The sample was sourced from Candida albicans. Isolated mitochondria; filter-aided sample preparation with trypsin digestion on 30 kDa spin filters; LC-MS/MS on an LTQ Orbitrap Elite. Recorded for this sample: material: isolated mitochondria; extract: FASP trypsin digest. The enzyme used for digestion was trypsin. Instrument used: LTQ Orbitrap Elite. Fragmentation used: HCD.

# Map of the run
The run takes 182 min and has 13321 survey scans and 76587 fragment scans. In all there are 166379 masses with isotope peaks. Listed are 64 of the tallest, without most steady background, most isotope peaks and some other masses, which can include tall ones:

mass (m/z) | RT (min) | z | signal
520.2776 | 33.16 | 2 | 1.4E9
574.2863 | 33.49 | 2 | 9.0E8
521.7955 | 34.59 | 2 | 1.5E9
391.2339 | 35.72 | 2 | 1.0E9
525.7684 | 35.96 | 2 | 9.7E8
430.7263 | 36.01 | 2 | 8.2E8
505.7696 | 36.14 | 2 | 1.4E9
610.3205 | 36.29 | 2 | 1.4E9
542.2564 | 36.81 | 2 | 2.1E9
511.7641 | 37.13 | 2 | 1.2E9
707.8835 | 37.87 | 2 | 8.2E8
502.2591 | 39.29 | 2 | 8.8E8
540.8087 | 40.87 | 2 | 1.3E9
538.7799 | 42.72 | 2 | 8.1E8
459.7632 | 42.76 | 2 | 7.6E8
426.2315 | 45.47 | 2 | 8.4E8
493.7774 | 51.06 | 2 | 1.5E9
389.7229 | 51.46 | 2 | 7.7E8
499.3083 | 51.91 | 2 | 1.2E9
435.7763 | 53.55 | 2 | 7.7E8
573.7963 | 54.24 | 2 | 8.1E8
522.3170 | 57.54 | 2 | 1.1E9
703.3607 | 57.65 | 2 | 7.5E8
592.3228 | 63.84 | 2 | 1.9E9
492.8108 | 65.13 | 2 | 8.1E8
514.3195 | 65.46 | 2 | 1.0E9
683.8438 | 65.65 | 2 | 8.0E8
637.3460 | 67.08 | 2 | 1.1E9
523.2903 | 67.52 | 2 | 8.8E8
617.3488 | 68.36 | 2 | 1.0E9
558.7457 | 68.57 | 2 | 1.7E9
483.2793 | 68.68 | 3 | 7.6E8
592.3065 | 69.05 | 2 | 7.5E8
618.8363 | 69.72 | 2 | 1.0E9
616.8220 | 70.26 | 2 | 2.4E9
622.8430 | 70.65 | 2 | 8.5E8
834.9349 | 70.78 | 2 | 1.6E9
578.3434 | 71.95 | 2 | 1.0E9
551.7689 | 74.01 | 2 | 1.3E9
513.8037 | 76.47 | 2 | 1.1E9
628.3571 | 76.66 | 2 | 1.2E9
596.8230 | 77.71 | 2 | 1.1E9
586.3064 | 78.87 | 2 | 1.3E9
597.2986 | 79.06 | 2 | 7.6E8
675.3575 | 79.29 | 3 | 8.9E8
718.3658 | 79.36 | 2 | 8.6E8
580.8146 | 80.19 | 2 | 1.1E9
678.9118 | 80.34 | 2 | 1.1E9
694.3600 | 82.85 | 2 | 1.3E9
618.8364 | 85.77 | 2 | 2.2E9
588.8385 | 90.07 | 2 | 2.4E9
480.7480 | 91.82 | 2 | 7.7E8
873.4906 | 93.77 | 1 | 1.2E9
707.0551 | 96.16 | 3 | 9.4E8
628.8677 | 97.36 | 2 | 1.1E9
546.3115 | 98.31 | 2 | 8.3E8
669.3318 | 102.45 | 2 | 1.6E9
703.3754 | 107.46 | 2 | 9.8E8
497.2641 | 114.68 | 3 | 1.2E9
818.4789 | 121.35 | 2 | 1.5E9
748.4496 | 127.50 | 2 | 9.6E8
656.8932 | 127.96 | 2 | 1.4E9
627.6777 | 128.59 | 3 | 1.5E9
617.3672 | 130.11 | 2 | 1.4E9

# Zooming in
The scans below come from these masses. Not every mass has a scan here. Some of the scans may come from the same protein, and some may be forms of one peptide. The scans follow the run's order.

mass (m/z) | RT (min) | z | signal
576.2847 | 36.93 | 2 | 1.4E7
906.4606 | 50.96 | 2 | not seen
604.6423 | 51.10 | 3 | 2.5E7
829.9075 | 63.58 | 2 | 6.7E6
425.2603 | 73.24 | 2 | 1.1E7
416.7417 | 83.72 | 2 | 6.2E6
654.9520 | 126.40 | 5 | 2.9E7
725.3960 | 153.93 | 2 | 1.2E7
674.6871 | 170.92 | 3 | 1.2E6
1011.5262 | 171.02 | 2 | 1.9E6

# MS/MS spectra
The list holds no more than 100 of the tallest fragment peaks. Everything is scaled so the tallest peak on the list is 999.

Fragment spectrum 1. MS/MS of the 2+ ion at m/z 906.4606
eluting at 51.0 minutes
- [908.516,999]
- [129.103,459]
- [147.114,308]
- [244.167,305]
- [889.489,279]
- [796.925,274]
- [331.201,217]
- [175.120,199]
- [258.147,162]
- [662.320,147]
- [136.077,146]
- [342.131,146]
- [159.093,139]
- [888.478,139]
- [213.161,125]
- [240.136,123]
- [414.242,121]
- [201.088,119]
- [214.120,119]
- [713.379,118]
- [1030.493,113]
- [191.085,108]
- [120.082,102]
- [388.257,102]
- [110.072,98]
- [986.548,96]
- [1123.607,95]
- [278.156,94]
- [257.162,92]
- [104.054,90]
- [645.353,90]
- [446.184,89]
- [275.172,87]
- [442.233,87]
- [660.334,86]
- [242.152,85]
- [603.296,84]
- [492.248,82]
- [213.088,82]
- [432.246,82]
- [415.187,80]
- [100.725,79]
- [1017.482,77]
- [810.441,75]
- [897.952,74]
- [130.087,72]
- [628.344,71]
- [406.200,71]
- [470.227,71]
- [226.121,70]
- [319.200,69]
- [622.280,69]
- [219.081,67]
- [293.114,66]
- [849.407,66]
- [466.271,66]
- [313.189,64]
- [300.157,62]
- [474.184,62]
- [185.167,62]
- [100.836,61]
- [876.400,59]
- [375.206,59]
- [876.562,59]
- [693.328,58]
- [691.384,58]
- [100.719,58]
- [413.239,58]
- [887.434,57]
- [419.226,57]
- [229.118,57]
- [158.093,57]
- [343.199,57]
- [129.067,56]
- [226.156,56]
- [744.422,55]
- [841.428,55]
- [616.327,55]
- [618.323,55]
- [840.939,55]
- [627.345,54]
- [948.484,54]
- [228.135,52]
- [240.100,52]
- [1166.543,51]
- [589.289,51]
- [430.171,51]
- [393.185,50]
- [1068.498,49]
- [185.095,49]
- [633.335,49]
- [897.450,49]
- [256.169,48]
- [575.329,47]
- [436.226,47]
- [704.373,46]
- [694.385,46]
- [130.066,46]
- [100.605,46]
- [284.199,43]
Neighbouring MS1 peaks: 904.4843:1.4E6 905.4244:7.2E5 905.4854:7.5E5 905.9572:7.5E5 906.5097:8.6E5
Peak labels: 104.054 -> Imm-M, 110.072 -> Imm-H, 129.103 -> y(1)-H2O, 130.087 -> y(1)-NH3, 147.114 -> y(1), 191.085 -> a(2), 219.081 -> b(2), 257.162 -> y(2)-H2O, 258.147 -> y(2)-NH3, 275.172 -> y(2), 388.257 -> y(3), 627.345 -> y(5)-H2O, 628.344 -> y(5)-H2O iso1, 645.353 -> y(5), 744.422 -> y(6), 796.925 -> y(13) 2+, 897.450 -> precursor-NH3 2+, 897.952 -> precursor-NH3 2+ iso1, 986.548 -> y(8), 1123.607 -> y(9), 1166.543 -> b(10)
Match: MSPDEKHELVEQLQK isolated at M+1 - firm
Protein: Cation-transporting ATPase (CAALFM_C202490CA, A0A1D8PGL4)

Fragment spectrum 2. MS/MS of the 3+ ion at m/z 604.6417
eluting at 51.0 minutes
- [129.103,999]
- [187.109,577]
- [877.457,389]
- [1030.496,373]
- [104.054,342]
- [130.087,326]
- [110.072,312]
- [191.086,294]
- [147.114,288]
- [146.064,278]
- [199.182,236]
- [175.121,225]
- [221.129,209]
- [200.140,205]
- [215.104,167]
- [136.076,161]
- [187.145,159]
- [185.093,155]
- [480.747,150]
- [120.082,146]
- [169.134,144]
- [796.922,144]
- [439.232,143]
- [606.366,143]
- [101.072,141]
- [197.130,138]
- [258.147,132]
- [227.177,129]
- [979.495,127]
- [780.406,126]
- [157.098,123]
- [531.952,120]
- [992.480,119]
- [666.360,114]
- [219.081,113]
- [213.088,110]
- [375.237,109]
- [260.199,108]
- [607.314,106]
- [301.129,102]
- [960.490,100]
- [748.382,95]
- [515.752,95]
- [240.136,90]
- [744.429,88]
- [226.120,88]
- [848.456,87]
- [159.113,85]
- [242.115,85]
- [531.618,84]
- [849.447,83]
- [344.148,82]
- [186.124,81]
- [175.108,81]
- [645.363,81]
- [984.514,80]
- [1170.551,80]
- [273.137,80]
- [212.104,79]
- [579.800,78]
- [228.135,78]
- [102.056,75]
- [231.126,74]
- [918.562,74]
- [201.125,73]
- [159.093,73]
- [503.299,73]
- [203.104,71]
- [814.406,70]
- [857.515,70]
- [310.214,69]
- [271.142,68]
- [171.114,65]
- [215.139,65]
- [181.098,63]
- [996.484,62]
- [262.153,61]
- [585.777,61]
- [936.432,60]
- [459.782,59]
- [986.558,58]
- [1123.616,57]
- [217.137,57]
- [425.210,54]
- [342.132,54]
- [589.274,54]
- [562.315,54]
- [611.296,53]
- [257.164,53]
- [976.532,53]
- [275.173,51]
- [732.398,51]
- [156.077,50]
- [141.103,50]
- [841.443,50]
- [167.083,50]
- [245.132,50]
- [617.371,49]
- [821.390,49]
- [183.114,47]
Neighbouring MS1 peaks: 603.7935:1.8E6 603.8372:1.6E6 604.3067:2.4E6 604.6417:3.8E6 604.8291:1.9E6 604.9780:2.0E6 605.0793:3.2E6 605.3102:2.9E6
Peak labels: 101.072 -> Imm-Q, 102.056 -> Imm-E, 104.054 -> Imm-M, 110.072 -> Imm-H, 129.103 -> y(1)-H2O, 130.087 -> y(1)-NH3, 147.114 -> y(1), 191.086 -> a(2), 219.081 -> b(2), 257.164 -> y(2)-H2O, 258.147 -> y(2)-NH3, 275.173 -> y(2), 531.618 -> y(13) 3+, 531.952 -> y(13) 3+ iso1, 562.315 -> y(9) 2+, 645.363 -> y(5), 744.429 -> y(6), 796.922 -> y(13) 2+, 857.515 -> y(7), 986.558 -> y(8), 1123.616 -> y(9)
Match: MSPDEKHELVEQLQK isolated at M+1 - firm
Protein: Cation-transporting ATPase (CAALFM_C202490CA, A0A1D8PGL4)

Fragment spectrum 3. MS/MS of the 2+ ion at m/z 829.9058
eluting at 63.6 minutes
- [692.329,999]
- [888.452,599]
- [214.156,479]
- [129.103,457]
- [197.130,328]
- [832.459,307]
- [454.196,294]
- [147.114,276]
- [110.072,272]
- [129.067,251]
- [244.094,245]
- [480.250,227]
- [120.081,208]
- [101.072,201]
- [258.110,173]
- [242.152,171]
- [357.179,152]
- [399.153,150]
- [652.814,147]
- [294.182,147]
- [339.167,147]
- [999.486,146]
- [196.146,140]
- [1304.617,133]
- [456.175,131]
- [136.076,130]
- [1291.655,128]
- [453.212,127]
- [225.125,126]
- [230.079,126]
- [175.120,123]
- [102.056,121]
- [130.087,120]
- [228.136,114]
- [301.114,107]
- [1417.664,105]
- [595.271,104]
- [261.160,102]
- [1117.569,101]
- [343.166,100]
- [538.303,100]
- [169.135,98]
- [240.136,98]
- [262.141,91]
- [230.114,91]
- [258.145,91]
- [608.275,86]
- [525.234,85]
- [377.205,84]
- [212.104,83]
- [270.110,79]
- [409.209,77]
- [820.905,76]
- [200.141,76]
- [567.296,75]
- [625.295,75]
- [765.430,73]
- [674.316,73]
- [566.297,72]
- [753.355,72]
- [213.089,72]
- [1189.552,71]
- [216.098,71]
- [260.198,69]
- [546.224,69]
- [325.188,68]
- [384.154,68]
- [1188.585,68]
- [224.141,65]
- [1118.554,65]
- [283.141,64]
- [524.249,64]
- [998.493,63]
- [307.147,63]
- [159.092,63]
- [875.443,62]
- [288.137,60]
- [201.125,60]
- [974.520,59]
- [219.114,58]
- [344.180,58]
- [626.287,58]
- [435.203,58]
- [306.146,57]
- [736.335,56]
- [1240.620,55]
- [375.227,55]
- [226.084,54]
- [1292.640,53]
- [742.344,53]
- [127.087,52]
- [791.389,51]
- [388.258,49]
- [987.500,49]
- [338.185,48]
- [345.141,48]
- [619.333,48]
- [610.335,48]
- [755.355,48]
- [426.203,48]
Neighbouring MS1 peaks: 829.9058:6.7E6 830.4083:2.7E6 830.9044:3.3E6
Peak labels: 101.072 -> a(1), 102.056 -> Imm-E, 120.081 -> Imm-F, 129.103 -> y(1)-H2O, 130.087 -> y(1)-NH3, 147.114 -> y(1), 169.135 -> internal-PV-CO, 197.130 -> internal-PV, 200.141 -> internal-IN-CO, 212.104 -> internal-TQ-H2O, 213.089 -> internal-PD, 214.156 -> a(2), 224.141 -> b(2)-H2O, 225.125 -> b(2)-NH3, 228.136 -> internal-IN, 230.079 -> internal-ND, 230.114 -> internal-TQ, 242.152 -> b(2), 270.110 -> internal-PDG, 294.182 -> y(2), 301.114 -> internal-NDA, 325.188 -> internal-QPV, 338.185 -> b(3)-H2O, 339.167 -> b(3)-NH3, 343.166 -> internal-IND, 399.153 -> internal-PDGE, 409.209 -> internal-PVPD, 453.212 -> b(4)-H2O, 454.196 -> b(4)-NH3, 480.250 -> y(4), 524.249 -> b(5)-H2O, 525.234 -> b(5)-NH3, 546.224 -> internal-PDGEF, 595.271 -> y(5), 625.295 -> b(6)-H2O, 626.287 -> b(6)-NH3, 674.316 -> y(6)-H2O, 692.329 -> y(6), 753.355 -> b(7)-H2O, 791.389 -> y(7), 820.905 -> precursor-H2O 2+, 888.452 -> y(8), 998.493 -> y(9)-H2O, 999.486 -> y(9)-NH3, 1117.569 -> y(10), 1188.585 -> y(11), 1417.664 -> y(13)
Match: QINDATQPVPDGEFK - firm
Protein: Rfa2p (RFA2, Q59Z33)

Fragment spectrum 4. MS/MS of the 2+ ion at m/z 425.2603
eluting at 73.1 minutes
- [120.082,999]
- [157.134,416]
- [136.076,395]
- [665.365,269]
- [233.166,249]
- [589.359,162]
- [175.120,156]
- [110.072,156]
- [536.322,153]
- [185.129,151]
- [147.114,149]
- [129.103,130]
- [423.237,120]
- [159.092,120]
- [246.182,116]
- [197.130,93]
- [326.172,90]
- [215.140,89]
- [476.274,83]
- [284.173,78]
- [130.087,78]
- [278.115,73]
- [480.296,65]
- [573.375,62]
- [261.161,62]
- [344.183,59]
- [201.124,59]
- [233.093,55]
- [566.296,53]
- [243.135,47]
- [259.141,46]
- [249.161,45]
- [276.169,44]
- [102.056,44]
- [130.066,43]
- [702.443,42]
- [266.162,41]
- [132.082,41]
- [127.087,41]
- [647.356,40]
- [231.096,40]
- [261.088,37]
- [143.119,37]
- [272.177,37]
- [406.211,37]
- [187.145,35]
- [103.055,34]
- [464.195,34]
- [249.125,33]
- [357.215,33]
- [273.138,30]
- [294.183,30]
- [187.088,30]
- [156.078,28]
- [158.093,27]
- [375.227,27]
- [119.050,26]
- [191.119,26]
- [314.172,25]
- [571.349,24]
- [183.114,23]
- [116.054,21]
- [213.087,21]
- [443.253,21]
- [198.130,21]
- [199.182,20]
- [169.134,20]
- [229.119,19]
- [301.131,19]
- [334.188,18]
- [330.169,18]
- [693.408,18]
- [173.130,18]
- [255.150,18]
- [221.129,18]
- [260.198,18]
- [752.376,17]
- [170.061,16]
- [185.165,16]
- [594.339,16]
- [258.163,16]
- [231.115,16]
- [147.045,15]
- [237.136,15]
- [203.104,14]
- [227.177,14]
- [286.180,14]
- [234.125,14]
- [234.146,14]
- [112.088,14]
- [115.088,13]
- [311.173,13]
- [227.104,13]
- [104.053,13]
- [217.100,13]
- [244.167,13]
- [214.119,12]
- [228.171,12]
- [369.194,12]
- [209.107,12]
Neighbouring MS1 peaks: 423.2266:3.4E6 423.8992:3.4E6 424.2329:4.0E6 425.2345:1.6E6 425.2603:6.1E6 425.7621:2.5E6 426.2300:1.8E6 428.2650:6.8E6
Peak labels: 102.056 -> Imm-E, 120.082 -> Imm-F, 129.103 -> y(1)-H2O, 130.087 -> y(1)-NH3, 147.114 -> y(1), 228.171 -> y(2)-H2O, 233.166 -> a(2), 246.182 -> y(2), 261.161 -> b(2), 286.180 -> y(5)-H2O 2+, 326.172 -> internal-LTE-H2O, 330.169 -> internal-TEV, 344.183 -> internal-LTE, 357.215 -> y(3)-H2O, 375.227 -> y(3), 443.253 -> internal-LTEV, 476.274 -> y(4), 571.349 -> y(5)-H2O, 589.359 -> y(5), 702.443 -> y(6)
Match: FLLTEVK - firm
Protein: Cation-transporting ATPase (CAALFM_C202490CA, A0A1D8PGL4)
Further peaks fit a co-eluting peptide: ALEIFTR, 2+, precursor 425.25. Ions: 175.120 -> y(1), 185.129 -> b(2), 276.169 -> y(2), 314.172 -> b(3), 423.237 -> y(3), 536.322 -> y(4), 665.365 -> y(5)

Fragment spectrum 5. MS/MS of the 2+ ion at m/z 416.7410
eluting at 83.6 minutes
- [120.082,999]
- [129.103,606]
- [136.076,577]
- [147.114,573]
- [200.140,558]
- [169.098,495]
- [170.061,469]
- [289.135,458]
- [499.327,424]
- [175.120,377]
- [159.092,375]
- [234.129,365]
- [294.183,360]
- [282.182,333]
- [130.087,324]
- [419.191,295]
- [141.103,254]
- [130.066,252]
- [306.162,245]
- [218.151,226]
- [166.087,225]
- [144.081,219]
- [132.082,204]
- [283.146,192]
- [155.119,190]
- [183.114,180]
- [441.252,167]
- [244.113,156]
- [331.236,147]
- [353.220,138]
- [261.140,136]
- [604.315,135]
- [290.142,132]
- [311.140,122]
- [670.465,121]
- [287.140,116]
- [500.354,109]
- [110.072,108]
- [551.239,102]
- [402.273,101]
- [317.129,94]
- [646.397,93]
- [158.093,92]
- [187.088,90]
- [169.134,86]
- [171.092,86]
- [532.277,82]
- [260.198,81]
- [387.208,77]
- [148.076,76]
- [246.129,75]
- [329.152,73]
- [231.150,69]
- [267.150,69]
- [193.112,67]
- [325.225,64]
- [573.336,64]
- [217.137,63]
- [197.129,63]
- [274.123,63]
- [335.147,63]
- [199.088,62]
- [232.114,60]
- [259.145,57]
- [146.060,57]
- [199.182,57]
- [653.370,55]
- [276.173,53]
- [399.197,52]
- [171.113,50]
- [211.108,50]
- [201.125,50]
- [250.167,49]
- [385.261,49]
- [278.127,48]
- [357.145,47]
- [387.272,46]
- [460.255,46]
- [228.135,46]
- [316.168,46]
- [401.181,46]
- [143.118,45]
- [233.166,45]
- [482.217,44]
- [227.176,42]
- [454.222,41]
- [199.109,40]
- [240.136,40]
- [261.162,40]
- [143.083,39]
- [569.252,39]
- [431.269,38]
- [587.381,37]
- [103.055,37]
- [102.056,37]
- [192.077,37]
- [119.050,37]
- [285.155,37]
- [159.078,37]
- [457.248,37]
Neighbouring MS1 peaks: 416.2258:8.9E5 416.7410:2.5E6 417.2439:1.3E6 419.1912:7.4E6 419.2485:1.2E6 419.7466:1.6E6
Peak labels: 120.082 -> Imm-F, 129.103 -> y(1)-H2O, 130.087 -> y(1)-NH3, 147.114 -> y(1), 159.092 -> Imm-W, 200.140 -> y(2)-H2O, 201.125 -> y(2)-NH3, 218.151 -> y(2), 250.167 -> y(5) 2+, 282.182 -> internal-PAL, 306.162 -> a(2), 316.168 -> internal-FPA, 331.236 -> y(3), 353.220 -> internal-PALA, 402.273 -> y(4), 499.327 -> y(5), 646.397 -> y(6)
Match: WFPALAK - firm
Protein: Cation-transporting ATPase (CAALFM_C202490CA, A0A1D8PGL4)

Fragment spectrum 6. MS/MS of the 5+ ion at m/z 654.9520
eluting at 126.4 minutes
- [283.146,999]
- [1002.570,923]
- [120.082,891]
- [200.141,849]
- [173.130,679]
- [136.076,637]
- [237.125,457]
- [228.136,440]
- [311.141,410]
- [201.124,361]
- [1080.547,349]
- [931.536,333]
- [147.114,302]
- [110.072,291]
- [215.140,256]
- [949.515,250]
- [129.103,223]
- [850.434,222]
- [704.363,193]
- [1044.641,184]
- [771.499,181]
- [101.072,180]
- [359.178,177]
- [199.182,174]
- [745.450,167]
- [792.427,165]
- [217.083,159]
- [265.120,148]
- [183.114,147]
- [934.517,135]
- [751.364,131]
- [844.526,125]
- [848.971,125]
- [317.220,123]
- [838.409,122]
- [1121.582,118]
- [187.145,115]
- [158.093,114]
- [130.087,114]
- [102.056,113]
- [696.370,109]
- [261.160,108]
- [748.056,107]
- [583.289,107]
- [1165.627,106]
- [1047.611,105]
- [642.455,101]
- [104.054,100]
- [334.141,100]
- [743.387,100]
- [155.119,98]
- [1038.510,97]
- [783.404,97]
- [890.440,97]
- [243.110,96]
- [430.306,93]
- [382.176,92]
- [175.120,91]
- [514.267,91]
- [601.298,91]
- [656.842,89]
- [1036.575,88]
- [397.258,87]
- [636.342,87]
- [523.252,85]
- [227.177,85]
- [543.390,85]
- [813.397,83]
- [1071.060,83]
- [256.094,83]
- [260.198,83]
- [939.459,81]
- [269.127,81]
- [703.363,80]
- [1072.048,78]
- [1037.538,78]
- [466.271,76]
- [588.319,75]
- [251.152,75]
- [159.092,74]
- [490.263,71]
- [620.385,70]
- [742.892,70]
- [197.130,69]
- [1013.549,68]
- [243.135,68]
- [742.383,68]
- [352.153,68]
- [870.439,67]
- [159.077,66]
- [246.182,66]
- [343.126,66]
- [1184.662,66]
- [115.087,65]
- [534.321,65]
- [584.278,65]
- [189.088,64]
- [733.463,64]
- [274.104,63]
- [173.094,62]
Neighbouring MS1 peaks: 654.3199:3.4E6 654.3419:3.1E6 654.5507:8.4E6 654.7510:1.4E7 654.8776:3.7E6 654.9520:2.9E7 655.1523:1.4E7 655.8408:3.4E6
Peak labels: 101.072 -> Imm-Q, 102.056 -> Imm-E, 110.072 -> Imm-H, 129.103 -> y(1)-H2O, 130.087 -> y(1)-NH3, 136.076 -> Imm-Y, 147.114 -> y(1), 173.130 -> a(2), 183.114 -> b(2)-H2O, 201.124 -> b(2), 260.198 -> y(2), 397.258 -> y(3), 514.267 -> b(5), 534.321 -> y(4), 583.289 -> b(6)-H2O, 584.278 -> b(6)-NH3, 601.298 -> b(6), 696.370 -> b(7)-H2O, 742.892 -> y(12) 2+, 743.387 -> y(12) 2+ iso1, 748.056 -> y(19) 3+, 783.404 -> b(8)-H2O, 792.427 -> y(13) 2+, 848.971 -> y(14) 2+, 934.517 -> y(8), 1013.549 -> y(17) 2+, 1047.611 -> y(9), 1071.060 -> y(18) 2+, 1121.582 -> y(19) 2+, 1184.662 -> y(10)
Match: TVQNASISLITDSNQIVYHHLSAIEHHLK isolated at M+2 - firm
Protein: Rfa2p (RFA2, Q59Z33)

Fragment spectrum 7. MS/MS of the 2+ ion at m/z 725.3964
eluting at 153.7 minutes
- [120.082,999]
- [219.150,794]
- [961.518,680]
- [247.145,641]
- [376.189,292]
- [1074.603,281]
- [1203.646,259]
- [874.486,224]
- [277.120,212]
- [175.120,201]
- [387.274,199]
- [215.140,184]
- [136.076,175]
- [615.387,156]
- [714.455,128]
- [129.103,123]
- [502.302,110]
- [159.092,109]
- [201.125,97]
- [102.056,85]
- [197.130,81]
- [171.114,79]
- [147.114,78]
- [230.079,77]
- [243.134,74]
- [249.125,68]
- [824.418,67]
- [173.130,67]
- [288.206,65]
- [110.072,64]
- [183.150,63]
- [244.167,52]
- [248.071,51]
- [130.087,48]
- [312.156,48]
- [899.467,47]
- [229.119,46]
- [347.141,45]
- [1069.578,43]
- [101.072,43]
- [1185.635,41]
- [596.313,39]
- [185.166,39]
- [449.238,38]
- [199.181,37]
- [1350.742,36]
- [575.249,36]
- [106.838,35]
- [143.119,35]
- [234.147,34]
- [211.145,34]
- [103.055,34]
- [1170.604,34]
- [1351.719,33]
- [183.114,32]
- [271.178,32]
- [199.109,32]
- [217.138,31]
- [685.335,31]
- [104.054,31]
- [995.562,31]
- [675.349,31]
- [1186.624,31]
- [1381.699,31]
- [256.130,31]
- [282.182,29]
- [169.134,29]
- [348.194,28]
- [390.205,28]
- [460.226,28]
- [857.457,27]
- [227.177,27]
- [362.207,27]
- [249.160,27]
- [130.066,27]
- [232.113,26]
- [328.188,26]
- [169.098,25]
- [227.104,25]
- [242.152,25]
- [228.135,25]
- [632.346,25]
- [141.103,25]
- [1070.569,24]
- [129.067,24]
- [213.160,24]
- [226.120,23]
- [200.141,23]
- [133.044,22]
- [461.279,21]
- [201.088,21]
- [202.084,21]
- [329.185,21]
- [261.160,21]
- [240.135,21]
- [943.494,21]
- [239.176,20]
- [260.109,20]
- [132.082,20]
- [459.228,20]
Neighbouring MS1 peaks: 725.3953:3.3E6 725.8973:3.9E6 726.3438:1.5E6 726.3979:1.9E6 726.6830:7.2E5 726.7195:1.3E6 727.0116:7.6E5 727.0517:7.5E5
Peak labels: 102.056 -> Imm-E, 120.082 -> Imm-F, 133.044 -> Imm-C(cam), 173.130 -> internal-IS-CO, 175.120 -> y(1), 183.114 -> internal-IS-H2O, 185.166 -> internal-VL-CO, 201.125 -> internal-IS, 213.160 -> internal-VL, 215.140 -> internal-EI-CO, 219.150 -> a(2), 229.119 -> internal-LD, 232.113 -> internal-C(+57.02)V-CO, 243.134 -> internal-EI, 247.145 -> b(2), 248.071 -> internal-SC(+57.02), 249.125 -> internal-FE-CO, 260.109 -> internal-C(+57.02)V, 271.178 -> y(2)-NH3, 277.120 -> internal-FE, 288.206 -> y(2), 328.188 -> internal-VLD, 347.141 -> internal-SC(+57.02)V, 348.194 -> a(3), 376.189 -> b(3), 387.274 -> y(3), 390.205 -> internal-FEI, 460.226 -> internal-ISC(+57.02)V, 502.302 -> y(4), 615.387 -> y(5), 714.455 -> y(6), 857.457 -> y(7)-NH3, 874.486 -> y(7), 961.518 -> y(8), 1074.603 -> y(9), 1185.635 -> y(10)-H2O, 1186.624 -> y(10)-NH3, 1203.646 -> y(10)
Match: VFEISC(+57.02)VLDVIR - firm
Protein: Cation-transporting ATPase (CAALFM_C202490CA, A0A1D8PGL4)

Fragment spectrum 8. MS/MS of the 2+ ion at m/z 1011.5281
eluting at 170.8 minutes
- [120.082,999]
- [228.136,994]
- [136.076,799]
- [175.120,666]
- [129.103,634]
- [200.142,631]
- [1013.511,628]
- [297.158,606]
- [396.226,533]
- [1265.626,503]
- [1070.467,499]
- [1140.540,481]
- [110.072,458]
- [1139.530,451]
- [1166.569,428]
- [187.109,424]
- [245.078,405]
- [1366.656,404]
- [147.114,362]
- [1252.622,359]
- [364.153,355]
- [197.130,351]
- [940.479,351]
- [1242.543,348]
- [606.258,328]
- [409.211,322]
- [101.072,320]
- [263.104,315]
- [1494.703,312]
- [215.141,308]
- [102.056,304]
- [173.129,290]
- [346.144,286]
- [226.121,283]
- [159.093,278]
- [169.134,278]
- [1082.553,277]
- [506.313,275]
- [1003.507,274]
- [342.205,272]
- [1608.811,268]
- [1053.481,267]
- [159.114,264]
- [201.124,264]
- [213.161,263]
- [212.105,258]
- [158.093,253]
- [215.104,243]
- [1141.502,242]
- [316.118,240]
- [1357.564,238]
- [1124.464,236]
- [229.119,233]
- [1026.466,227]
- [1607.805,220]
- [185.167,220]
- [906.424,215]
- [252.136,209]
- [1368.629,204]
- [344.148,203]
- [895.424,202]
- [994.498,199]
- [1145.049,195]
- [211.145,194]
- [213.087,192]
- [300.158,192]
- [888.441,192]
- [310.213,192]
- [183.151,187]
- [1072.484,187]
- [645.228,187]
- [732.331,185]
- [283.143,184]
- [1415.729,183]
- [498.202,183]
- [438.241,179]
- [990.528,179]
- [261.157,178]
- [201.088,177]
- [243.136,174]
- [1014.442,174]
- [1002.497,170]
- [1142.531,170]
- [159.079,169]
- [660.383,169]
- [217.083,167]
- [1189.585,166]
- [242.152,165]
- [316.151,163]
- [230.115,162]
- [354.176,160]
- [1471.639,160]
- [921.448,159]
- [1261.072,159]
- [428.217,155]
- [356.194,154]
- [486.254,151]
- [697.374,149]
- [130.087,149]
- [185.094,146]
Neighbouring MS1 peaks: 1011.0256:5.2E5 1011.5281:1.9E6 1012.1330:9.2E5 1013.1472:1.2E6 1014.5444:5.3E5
Peak labels: 101.072 -> Imm-Q, 120.082 -> Imm-F, 158.093 -> y(1)-NH3, 175.120 -> y(1), 200.142 -> a(2), 228.136 -> b(2), 297.158 -> b(3)-H2O, 356.194 -> internal-IQN, 396.226 -> b(4)-H2O, 506.313 -> y(4), 888.441 -> y(15)-H2O 2+, 895.424 -> y(7), 1002.497 -> precursor-NH3 2+, 1026.466 -> y(8), 1139.530 -> y(9), 1140.540 -> y(9) iso1, 1252.622 -> y(10), 1366.656 -> y(11), 1494.703 -> y(12), 1607.805 -> y(13), 1608.811 -> y(13) iso1
Match: NISVIQNILMNC(+57.02)DIFAR isolated at M+1 - firm
Protein: Cation-transporting ATPase (CAALFM_C202490CA, A0A1D8PGL4)

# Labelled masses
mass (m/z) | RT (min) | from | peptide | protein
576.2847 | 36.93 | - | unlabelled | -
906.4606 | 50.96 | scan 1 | MSPDEKHELVEQLQK isolated at M+1 | Cation-transporting ATPase (A0A1D8PGL4)
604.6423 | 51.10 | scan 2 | MSPDEKHELVEQLQK isolated at M+1 | Cation-transporting ATPase (A0A1D8PGL4)
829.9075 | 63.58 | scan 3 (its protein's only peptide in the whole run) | QINDATQPVPDGEFK | RFA2 (rests on one peptide)
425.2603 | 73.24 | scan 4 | FLLTEVK | Cation-transporting ATPase (A0A1D8PGL4)
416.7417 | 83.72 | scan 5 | WFPALAK | Cation-transporting ATPase (A0A1D8PGL4)
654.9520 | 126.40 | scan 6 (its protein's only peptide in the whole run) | TVQNASISLITDSNQIVYHHLSAIEHHLK isolated at M+2 | RFA2 (rests on one peptide)
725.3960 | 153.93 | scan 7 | VFEISC(+57.02)VLDVIR | Cation-transporting ATPase (A0A1D8PGL4)
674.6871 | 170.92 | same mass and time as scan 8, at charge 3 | NISVIQNILMNC(+57.02)DIFAR isolated at M+1 | Cation-transporting ATPase (A0A1D8PGL4)
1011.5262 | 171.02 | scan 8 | NISVIQNILMNC(+57.02)DIFAR isolated at M+1 | Cation-transporting ATPase (A0A1D8PGL4)

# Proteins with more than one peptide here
- Scans 1, 2, 4, 5, 7 and 8: 5 peptides of Cation-transporting ATPase (CAALFM_C202490CA, A0A1D8PGL4). These scans cover residues 1006-1044, 1086-1097 and 1313-1319 of its 1350 residues.
- Scans 3 and 6: 2 peptides of Rfa2p (RFA2, Q59Z33). These scans cover residues 49-63 and 141-169 of its 272 residues.